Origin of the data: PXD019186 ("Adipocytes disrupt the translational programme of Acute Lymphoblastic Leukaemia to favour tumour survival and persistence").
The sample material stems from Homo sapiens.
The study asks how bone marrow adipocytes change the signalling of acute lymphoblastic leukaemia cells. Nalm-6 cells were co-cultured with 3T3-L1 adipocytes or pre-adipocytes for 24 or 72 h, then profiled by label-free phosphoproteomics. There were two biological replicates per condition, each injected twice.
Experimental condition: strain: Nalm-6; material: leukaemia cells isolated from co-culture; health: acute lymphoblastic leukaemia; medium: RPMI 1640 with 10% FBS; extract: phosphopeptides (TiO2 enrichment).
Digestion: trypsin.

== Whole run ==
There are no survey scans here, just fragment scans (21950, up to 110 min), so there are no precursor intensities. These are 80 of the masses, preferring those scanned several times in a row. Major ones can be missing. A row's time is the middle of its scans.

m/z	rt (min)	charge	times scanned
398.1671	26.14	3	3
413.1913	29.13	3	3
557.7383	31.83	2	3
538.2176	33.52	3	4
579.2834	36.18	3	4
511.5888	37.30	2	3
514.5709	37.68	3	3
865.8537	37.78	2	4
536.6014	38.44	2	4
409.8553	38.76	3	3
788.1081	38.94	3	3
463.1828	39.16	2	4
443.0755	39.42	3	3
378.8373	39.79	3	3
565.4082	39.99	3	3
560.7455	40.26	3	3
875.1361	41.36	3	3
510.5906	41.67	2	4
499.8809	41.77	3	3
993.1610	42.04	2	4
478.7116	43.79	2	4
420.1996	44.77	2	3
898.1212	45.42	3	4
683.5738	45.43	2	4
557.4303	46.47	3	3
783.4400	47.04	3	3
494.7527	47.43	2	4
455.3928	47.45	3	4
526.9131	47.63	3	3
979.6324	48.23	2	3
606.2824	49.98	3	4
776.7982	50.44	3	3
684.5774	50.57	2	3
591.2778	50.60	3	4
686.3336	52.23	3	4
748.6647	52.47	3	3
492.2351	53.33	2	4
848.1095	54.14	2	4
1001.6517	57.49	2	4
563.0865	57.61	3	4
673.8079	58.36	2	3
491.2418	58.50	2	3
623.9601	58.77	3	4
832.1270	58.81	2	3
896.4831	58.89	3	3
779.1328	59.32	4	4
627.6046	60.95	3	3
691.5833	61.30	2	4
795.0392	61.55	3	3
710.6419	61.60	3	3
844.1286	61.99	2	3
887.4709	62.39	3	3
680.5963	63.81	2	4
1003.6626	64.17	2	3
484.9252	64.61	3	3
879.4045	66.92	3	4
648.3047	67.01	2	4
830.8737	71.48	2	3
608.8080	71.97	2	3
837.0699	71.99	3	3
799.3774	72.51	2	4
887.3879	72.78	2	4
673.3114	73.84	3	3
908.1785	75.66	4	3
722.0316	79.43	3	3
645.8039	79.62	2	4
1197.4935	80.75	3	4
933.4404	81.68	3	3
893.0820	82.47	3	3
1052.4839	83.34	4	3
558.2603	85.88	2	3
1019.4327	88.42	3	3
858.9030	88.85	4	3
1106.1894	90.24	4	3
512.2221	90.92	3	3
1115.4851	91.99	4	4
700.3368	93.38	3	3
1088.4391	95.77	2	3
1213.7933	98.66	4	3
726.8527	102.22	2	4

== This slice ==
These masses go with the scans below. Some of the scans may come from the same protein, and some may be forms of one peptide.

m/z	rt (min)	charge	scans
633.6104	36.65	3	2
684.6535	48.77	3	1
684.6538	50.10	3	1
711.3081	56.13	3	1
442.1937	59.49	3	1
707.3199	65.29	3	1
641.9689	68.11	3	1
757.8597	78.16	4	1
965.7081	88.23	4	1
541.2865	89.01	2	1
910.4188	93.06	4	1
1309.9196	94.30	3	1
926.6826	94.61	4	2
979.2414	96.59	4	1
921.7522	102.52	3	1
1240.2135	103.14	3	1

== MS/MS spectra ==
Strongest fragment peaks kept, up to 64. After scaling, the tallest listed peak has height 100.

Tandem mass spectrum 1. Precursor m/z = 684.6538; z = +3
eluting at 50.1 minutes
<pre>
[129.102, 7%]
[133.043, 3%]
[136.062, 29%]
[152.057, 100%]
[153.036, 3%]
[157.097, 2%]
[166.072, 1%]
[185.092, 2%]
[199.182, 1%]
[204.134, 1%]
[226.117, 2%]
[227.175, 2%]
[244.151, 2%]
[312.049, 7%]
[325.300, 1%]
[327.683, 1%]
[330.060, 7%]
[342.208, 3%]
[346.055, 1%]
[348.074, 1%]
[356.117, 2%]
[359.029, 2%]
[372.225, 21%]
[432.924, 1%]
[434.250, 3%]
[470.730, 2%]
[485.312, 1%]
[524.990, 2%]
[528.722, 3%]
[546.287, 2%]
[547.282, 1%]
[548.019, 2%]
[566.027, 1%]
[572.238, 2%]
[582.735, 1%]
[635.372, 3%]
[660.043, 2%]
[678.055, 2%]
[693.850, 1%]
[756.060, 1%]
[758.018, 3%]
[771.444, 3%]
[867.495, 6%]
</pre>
Peptide matches:
1) KVSSSS(ph)PQSGC(cam)PSPTIPAGK (prob. 0.45)
2) KVSSS(ph)SPQSGC(cam)PSPTIPAGK (prob. 0.15)
3) KVSSSSPQS(ph)GC(cam)PSPTIPAGK (prob. 0.15)
4) KVSS(ph)SSPQSGC(cam)PSPTIPAGK (prob. 0.10)
The doubt is over which residue is modified.
From: Putative Polycomb group protein ASXL2 (ASXL2, Q76L83), if the peptide is right
Assignments, taking the likeliest candidate: y1-H2O (129.102); immonium C(cam) (133.043); y2 (204.134); y7²⁺ (342.208); y4 (372.225); y9²⁺ (434.250); y5 (485.312); y9 (867.495)

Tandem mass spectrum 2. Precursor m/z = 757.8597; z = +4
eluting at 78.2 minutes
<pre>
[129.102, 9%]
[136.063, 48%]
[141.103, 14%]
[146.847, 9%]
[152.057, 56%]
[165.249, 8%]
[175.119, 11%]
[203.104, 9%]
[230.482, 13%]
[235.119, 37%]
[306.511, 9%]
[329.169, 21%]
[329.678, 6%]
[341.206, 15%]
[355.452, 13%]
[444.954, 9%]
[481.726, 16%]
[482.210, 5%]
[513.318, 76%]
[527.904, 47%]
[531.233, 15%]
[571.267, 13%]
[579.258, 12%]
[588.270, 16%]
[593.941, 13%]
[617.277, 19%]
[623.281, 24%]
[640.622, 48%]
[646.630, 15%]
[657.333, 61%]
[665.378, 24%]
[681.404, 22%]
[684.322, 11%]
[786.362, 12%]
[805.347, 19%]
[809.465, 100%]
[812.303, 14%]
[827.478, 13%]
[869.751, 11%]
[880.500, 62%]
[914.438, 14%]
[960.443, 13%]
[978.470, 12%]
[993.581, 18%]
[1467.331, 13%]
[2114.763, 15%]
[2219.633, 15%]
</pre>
Peptide matches:
1) HPPEQTNGVHT(ph)PPHVASALAGAVS(ph)PGALR (prob. 0.85)
From: F-box only protein 42 (FBXO42, Q6P3S6)
Assignments: y1 (175.119); b2 (235.119); y7-H3PO4²⁺ (341.206); y5 (513.318); b5-H2O (571.267); b16³⁺ (593.941); b18³⁺ (646.630); y7-H3PO4 (681.404); b19³⁺ (684.322); b7-H2O (786.362); b14²⁺ (805.347); y9-H3PO4 (809.465); y10-H3PO4 (880.500); b9 (960.443); y10 (978.470); y11-H3PO4 (993.581)

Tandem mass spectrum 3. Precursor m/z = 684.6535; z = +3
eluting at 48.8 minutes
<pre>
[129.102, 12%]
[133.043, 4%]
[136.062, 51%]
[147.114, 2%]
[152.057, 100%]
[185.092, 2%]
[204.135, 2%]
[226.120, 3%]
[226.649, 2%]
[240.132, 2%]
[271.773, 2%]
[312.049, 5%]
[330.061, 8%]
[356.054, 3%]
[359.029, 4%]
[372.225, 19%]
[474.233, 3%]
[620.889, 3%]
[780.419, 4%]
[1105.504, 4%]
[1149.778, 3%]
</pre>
Peptide matches:
1) KVSSSSPQSGC(cam)PS(ph)PTIPAGK (prob. 0.50)
2) KVSSSSPQSGC(cam)PSPT(ph)IPAGK (prob. 0.10)
The doubt is over which residue is modified.
From: Putative Polycomb group protein ASXL2 (ASXL2, Q76L83), if the peptide is right
Assignments, taking the likeliest candidate: y1-H2O (129.102); immonium C(cam) (133.043); y1 (147.114); y2 (204.135); y4 (372.225); y9²⁺ (474.233); b11 (1105.504)

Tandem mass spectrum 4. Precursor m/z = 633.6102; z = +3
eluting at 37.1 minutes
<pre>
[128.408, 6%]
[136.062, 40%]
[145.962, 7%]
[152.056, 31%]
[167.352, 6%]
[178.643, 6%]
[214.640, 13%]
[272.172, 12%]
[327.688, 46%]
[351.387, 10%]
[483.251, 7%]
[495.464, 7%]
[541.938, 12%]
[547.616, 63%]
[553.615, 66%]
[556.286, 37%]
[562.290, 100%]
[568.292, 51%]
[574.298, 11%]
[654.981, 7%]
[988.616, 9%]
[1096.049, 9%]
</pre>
Peptide matches:
1) RPAEATSS(ph)PTS(ph)PERPR (prob. 0.30)
2) RPAEATS(ph)SPTS(ph)PERPR (prob. 0.10)
3) RPAEAT(ph)SSPTS(ph)PERPR (prob. 0.05)
4) RPAEATSSPT(ph)S(ph)PERPR (prob. 0.05)
The doubt is over which residue is modified.
From: Multiple myeloma tumor-associated protein 2 (MMTAG2, Q9BU76), if the peptide is right
Assignments, taking the likeliest candidate: y3²⁺ (214.640); y2 (272.172); y5²⁺ (327.688)

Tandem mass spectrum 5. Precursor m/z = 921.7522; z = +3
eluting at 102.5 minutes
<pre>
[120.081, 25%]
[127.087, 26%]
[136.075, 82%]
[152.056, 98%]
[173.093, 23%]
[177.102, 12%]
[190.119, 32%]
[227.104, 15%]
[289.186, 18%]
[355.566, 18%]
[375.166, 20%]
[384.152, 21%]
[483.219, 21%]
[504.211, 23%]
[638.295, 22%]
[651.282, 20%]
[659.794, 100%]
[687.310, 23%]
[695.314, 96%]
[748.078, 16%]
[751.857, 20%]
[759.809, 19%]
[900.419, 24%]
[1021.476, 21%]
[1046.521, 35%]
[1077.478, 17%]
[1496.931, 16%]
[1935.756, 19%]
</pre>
Peptide matches:
1) ATFM(ox)YEQFPELMNMLWS(ph)RMLK via the M+1 peak (prob. 0.45)
From: Clathrin interactor 1 (CLINT1, Q14677), if the peptide is right
Assignments: immonium F (120.081); immonium Y (136.075); b2 (173.093); y10²⁺ (695.314); y11²⁺ (751.857); y6 (900.419)

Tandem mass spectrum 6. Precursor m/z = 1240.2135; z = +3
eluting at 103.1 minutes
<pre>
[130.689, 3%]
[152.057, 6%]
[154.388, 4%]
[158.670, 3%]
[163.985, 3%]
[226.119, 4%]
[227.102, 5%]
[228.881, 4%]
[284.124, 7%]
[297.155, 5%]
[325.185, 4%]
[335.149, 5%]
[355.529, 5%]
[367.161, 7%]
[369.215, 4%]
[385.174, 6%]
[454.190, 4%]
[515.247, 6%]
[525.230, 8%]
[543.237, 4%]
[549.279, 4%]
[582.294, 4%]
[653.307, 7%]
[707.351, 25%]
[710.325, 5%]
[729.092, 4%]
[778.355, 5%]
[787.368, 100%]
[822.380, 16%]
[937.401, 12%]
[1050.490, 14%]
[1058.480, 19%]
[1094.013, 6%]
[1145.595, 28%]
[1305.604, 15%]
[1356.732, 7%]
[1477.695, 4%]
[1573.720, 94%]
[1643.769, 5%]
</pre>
Peptide matches:
1) LAS(ph)PSGSTS(ph)SGLEVVAPEGTSAPGGGPGTLDDSATIC(cam)R (prob. 0.10)
2) LAS(ph)PSGSTSS(ph)GLEVVAPEGTSAPGGGPGTLDDSATIC(cam)R (prob. 0.10)
3) LASPS(ph)GSTS(ph)SGLEVVAPEGTSAPGGGPGTLDDSATIC(cam)R (prob. 0.10)
4) LASPS(ph)GSTSS(ph)GLEVVAPEGTSAPGGGPGTLDDSATIC(cam)R (prob. 0.10)
The doubt is over which residue is modified.
From: Transcription intermediary factor 1-beta (TRIM28, Q13263), if the peptide is right
Assignments, taking the likeliest candidate: internal APG (226.119); internal PE (227.102); internal PEG (284.124); y2 (335.149); internal PGTL (369.215); internal PEGT (385.174); internal PEGTSA (543.237); y4 (549.279); b7-H3PO4 (582.294); y12²⁺ (653.307); y6 (707.351); y14²⁺ (710.325); y16-H2O²⁺ (778.355); y16²⁺ (787.368); y7 (822.380); y8 (937.401); y9 (1050.490); y22²⁺ (1058.480); y23²⁺ (1094.013); y12 (1305.604); y16 (1573.720)

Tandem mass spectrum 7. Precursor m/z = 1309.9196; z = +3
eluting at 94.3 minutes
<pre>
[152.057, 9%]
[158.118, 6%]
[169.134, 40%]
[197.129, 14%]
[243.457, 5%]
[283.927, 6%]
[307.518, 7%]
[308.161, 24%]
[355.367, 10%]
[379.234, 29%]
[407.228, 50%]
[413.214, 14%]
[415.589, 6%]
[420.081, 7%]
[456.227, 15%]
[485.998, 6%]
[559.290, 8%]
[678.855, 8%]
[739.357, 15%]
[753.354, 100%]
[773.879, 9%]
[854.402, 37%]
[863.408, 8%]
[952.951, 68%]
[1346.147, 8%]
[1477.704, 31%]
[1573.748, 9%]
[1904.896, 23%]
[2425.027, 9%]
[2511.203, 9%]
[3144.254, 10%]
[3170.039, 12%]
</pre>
Peptide matches:
1) (pyro)-QVPVMQGTGMQGASIQGGSQPGGFS(ph)PGQNQVTPQDHEK (prob. 0.60)
From: Cleavage stimulation factor subunit 2 (CSTF2, P33240), if the peptide is right
Assignments: internal VP-CO (169.134); internal VP (197.129); b3 (308.161); a4 (379.234); b4 (407.228); y3 (413.214); internal PVMQ (456.227); y13²⁺ (739.357); y6 (753.354); y7 (854.402); b9-H2O (863.408); y18-H3PO4²⁺ (952.951); y13 (1477.704); y18-H3PO4 (1904.896)

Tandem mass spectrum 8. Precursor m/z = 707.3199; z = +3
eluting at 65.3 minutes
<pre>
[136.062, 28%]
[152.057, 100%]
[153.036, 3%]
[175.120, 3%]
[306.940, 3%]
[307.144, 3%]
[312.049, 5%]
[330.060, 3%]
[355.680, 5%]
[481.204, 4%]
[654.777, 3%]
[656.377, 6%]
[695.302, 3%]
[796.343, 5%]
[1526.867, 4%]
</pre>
Peptide matches:
1) (ac)-MEAADASRSNGSSPEARDAR (prob. 0.40)
From: Tripartite motif-containing protein 29 (TRIM29, Q14134), if the peptide is right
Assignments: y1 (175.120); b9²⁺ (481.204)

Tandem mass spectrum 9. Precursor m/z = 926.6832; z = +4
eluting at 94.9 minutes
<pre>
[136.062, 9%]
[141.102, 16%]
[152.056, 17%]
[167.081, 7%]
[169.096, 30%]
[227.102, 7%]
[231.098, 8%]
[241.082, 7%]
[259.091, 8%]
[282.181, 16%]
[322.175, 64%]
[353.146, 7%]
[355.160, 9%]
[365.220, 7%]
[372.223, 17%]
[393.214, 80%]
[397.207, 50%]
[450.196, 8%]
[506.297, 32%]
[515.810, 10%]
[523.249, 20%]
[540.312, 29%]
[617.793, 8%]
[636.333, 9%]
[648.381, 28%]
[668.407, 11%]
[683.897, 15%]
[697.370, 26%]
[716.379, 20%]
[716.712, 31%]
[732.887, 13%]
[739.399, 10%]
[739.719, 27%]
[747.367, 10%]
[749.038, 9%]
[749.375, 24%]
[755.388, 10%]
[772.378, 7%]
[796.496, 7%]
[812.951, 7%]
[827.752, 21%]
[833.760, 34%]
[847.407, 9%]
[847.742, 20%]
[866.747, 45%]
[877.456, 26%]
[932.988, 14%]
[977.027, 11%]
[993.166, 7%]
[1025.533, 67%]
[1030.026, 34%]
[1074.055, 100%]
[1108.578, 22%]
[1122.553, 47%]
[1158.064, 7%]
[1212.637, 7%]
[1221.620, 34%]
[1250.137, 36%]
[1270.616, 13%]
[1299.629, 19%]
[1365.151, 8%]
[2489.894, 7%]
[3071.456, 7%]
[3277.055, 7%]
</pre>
Peptide matches:
1) (pyro)-QLPALDGSLMGPES(ph)PPAQEEEAPVS(ph)PHKKPAPQK (prob. 0.80)
2) (pyro)-QLPALDGS(ph)LMGPESPPAQEEEAPVS(ph)PHKKPAPQK (prob. 0.05)
The doubt is over which residue is modified.
From: Protein KRI1 homolog (KRI1, Q8N9T8)
Assignments, taking the likeliest candidate: internal PA-CO (141.102); internal PA (169.096); internal PE (227.102); internal EE-CO (231.098); internal EE-H2O (241.082); internal EE (259.091); internal LPA (282.181); b3 (322.175); a4 (365.220); y3 (372.223); b4 (393.214); internal PALD (397.207); b5 (506.297); y9²⁺ (515.810); internal PPAQE (523.249); y5 (540.312); y12-H3PO4²⁺ (648.381); y6 (668.407); y13-H3PO4²⁺ (683.897); y12²⁺ (697.370); y13²⁺ (732.887); b8-H2O (747.367); y20³⁺ (749.038); y7 (796.496); y16-H3PO4²⁺ (877.456); y19-H3PO4²⁺ (1025.533); y20-H3PO4²⁺ (1074.055); y23-H3PO4²⁺ (1270.616)

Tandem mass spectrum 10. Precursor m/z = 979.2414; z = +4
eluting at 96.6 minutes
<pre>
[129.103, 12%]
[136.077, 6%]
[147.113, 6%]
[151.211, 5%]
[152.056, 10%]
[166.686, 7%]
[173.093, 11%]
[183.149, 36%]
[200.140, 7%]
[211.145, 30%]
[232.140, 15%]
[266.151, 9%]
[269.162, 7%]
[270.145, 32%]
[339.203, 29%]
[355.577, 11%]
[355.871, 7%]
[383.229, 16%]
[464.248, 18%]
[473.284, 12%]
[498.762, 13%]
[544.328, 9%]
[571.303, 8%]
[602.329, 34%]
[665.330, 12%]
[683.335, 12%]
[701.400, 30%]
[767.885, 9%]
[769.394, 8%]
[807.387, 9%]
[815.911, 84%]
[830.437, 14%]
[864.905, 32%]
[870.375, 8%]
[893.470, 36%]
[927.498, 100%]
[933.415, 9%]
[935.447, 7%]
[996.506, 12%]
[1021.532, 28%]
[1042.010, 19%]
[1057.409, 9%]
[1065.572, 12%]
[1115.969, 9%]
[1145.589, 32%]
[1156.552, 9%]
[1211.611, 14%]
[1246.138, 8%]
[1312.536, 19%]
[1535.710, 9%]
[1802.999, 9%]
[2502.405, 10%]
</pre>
Peptide matches:
1) TAPLPPASQTTPLQMALNGKPAPPPQSQS(ph)PEVEQLGR (prob. 0.90)
From: Nuclear pore complex protein Nup98-Nup96 (NUP98, P52948)
Assignments: b2 (173.093); internal PL-CO (183.149); internal PL (211.145); y2 (232.140); internal PPA (266.151); b3 (270.145); internal PLQ (339.203); b4 (383.229); y8²⁺ (464.248); y4 (473.284); y9-H3PO4²⁺ (498.762); y5 (602.329); y6 (701.400); y15-H3PO4²⁺ (815.911); y7 (830.437); y15²⁺ (864.905); y8 (927.498); y9-H3PO4 (996.506); b11 (1065.572); b12-NH3 (1145.589); y11-H3PO4 (1211.611)

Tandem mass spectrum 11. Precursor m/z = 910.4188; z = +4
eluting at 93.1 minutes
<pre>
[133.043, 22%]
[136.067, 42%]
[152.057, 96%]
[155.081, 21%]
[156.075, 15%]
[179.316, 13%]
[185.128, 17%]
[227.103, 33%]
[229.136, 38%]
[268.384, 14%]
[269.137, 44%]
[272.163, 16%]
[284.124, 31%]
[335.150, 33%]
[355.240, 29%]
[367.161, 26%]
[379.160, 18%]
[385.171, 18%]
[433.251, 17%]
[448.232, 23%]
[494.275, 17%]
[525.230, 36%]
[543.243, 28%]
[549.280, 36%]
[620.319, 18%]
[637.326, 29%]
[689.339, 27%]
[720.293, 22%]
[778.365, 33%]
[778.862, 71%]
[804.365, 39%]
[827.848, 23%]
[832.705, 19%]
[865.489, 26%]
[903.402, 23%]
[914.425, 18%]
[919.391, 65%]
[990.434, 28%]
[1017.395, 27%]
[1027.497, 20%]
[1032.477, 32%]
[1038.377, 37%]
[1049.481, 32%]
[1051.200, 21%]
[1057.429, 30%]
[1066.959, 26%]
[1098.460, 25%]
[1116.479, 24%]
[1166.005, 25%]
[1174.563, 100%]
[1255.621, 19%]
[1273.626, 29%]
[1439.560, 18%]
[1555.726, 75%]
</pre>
Peptide matches:
1) LASPSGSTSSGLEVVAPEGTSAPGGGPGTLDDS(ph)ATIC(cam)R (prob. 0.90)
From: Transcription intermediary factor 1-beta (TRIM28, Q13263)
Assignments: immonium C(cam) (133.043); b2 (185.128); b3 (272.163); internal PEG (284.124); y2 (335.150); internal PEGT (385.171); y3 (448.232); internal PEGTSA (543.243); y4 (549.280); y5 (620.319); y6-H3PO4 (689.339); y16-H3PO4²⁺ (778.365); y7-H3PO4 (804.365); b11-H2O (914.425); y8-H3PO4 (919.391); b12-H2O (1027.497); y9-H3PO4 (1032.477); y22-H3PO4²⁺ (1049.481); y22²⁺ (1098.460); b13 (1174.563); b14-H2O (1255.621); b14 (1273.626); y16-H3PO4 (1555.726)

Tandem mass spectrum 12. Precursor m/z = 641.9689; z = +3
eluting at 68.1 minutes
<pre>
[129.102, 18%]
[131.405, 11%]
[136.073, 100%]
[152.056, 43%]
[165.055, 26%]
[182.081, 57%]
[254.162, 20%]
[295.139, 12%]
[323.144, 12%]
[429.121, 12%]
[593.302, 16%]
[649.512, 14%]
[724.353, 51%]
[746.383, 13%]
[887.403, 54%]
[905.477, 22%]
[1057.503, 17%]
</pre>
Peptide matches:
1) RPHT(ph)PTPGIYMGRPTY (prob. 0.60)
2) RPHTPT(ph)PGIYMGRPTY (prob. 0.30)
The doubt is over which residue is modified.
From: Transformer-2 protein homolog beta (TRA2B, P62995)
Assignments, taking the likeliest candidate: immonium Y (136.073); y1 (182.081); b2 (254.162); y5 (593.302); y6 (724.353); y7 (887.403); y9 (1057.503)

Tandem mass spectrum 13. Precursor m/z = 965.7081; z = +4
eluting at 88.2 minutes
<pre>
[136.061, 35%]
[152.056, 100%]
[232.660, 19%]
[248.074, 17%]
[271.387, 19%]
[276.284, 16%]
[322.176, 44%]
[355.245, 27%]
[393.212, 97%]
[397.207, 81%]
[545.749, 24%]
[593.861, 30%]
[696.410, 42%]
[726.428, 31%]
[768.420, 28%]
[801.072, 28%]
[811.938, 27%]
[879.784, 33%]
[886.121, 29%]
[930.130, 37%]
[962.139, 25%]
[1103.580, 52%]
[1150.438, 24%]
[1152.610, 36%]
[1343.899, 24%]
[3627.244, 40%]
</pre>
Peptide matches:
1) (pyro)-QLPALDGSLMGPES(ph)PPAQEEEAPVS(ph)PHKKPAPQKR (prob. 0.45)
2) (pyro)-QLPALDGS(ph)LMGPESPPAQEEEAPVS(ph)PHKKPAPQKR (prob. 0.15)
The doubt is over which residue is modified.
From: Protein KRI1 homolog (KRI1, Q8N9T8), if the peptide is right
Assignments, taking the likeliest candidate: b3 (322.176); b4 (393.212); internal PALD (397.207); y10²⁺ (593.861); y6 (696.410); y13-H3PO4²⁺ (726.428); y21³⁺ (801.072); y20-H3PO4²⁺ (1103.580)

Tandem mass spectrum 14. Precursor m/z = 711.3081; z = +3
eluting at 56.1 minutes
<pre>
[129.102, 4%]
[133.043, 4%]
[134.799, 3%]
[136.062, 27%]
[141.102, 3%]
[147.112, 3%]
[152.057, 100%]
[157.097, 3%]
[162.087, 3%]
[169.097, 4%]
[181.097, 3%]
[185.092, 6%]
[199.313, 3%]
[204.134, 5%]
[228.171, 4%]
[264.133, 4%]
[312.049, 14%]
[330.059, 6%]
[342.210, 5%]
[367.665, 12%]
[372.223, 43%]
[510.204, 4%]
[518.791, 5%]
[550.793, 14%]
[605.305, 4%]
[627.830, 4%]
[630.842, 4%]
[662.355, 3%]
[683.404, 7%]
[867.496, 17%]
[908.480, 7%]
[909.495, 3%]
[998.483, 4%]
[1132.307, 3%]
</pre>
Peptide matches:
1) KVSSSS(ph)PQS(ph)GC(cam)PSPTIPAGK (prob. 0.20)
2) KVS(ph)SSS(ph)PQSGC(cam)PSPTIPAGK (prob. 0.15)
3) KVSSS(ph)S(ph)PQSGC(cam)PSPTIPAGK (prob. 0.15)
4) KVSS(ph)SS(ph)PQSGC(cam)PSPTIPAGK (prob. 0.15)
The doubt is over which residue is modified.
From: Putative Polycomb group protein ASXL2 (ASXL2, Q76L83), if the peptide is right
Assignments, taking the likeliest candidate: y1-H2O (129.102); immonium C(cam) (133.043); y1 (147.112); y2 (204.134); b2 (228.171); y7²⁺ (342.210); y4 (372.223); y7 (683.404); y9 (867.496)

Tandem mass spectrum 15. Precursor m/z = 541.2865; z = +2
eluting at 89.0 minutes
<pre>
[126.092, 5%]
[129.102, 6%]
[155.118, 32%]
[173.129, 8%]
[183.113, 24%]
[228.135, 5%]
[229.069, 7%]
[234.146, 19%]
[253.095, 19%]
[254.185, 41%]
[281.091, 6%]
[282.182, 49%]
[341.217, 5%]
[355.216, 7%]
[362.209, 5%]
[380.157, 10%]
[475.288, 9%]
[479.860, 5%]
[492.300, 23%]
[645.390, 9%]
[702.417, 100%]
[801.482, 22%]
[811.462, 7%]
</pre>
Peptide matches:
1) S(ph)LVGGLLQSK (prob. 0.99)
From: Nuclear pore complex protein Nup98-Nup96 (NUP98, P52948)
Assignments: y1-H2O (129.102); b2-H3PO4 (183.113); internal GGL (228.135); y2 (234.146); a2 (253.095); b2 (281.091); b3-H3PO4 (282.182); internal GGLL (341.217); y3 (362.209); b3 (380.157); y4 (475.288); parent-H3PO4²⁺ (492.300); y6 (645.390); y7 (702.417); y8 (801.482)

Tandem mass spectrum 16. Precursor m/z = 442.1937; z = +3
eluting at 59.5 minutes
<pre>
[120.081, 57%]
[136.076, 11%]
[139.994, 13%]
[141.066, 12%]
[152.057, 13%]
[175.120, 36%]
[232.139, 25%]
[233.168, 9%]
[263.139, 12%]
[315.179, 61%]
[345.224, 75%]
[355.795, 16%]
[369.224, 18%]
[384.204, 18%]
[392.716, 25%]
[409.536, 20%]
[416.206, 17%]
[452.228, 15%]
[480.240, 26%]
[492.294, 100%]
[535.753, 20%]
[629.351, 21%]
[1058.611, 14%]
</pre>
Peptide matches:
1) S(ph)PTGASDHFLGR (prob. 0.95)
From: BAH and coiled-coil domain-containing protein 1 (BAHCC1, Q9P281)
Assignments: immonium F (120.081); y1 (175.120); y2 (232.139); y5²⁺ (315.179); y3 (345.224); parent-H3PO4³⁺ (409.536); y7²⁺ (416.206); y9²⁺ (480.240); y4 (492.294); y5 (629.351)

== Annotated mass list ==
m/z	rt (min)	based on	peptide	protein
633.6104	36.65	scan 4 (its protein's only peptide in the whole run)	RPAEATSS(ph)PTS(ph)PERPR (only a guess)	MMTAG2, if the peptide is right (rests on one peptide)
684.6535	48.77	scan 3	KVSSSSPQSGC(cam)PS(ph)PTIPAGK (only a guess)	ASXL2, if the peptide is right
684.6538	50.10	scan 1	KVSSSS(ph)PQSGC(cam)PSPTIPAGK (only a guess)	ASXL2, if the peptide is right
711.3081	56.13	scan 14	KVSSSS(ph)PQS(ph)GC(cam)PSPTIPAGK (only a guess)	ASXL2, if the peptide is right
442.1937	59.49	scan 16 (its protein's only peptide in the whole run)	S(ph)PTGASDHFLGR	BAHCC1 (rests on one peptide)
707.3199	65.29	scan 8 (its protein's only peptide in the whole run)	(ac)-MEAADASRSNGSSPEARDAR (only a guess)	TRIM29, if the peptide is right (rests on one peptide)
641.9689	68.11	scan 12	RPHT(ph)PTPGIYMGRPTY (site uncertain)	TRA2B
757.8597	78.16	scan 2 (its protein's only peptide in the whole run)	HPPEQTNGVHT(ph)PPHVASALAGAVS(ph)PGALR	FBXO42 (rests on one peptide)
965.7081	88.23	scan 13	(pyro)-QLPALDGSLMGPES(ph)PPAQEEEAPVS(ph)PHKKPAPQKR (only a guess)	KRI1, if the peptide is right
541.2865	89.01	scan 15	S(ph)LVGGLLQSK	NUP98
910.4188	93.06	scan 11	LASPSGSTSSGLEVVAPEGTSAPGGGPGTLDDS(ph)ATIC(cam)R	TRIM28
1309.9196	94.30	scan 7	(pyro)-QVPVMQGTGMQGASIQGGSQPGGFS(ph)PGQNQVTPQDHEK (uncertain)	CSTF2, if the peptide is right
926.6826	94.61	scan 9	(pyro)-QLPALDGSLMGPES(ph)PPAQEEEAPVS(ph)PHKKPAPQK (site uncertain)	KRI1
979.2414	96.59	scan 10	TAPLPPASQTTPLQMALNGKPAPPPQSQS(ph)PEVEQLGR	NUP98
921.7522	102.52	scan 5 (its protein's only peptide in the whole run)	ATFM(ox)YEQFPELMNMLWS(ph)RMLK via the M+1 peak (only a guess)	CLINT1, if the peptide is right (rests on one peptide)
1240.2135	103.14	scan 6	LAS(ph)PSGSTS(ph)SGLEVVAPEGTSAPGGGPGTLDDSATIC(cam)R (only a guess)	TRIM28, if the peptide is right

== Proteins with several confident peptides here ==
- Scans 10 and 15: 2 peptides of Nuclear pore complex protein Nup98-Nup96 (NUP98, P52948). These scans cover residues 906-942 and 1043-1052 of its 1817 residues.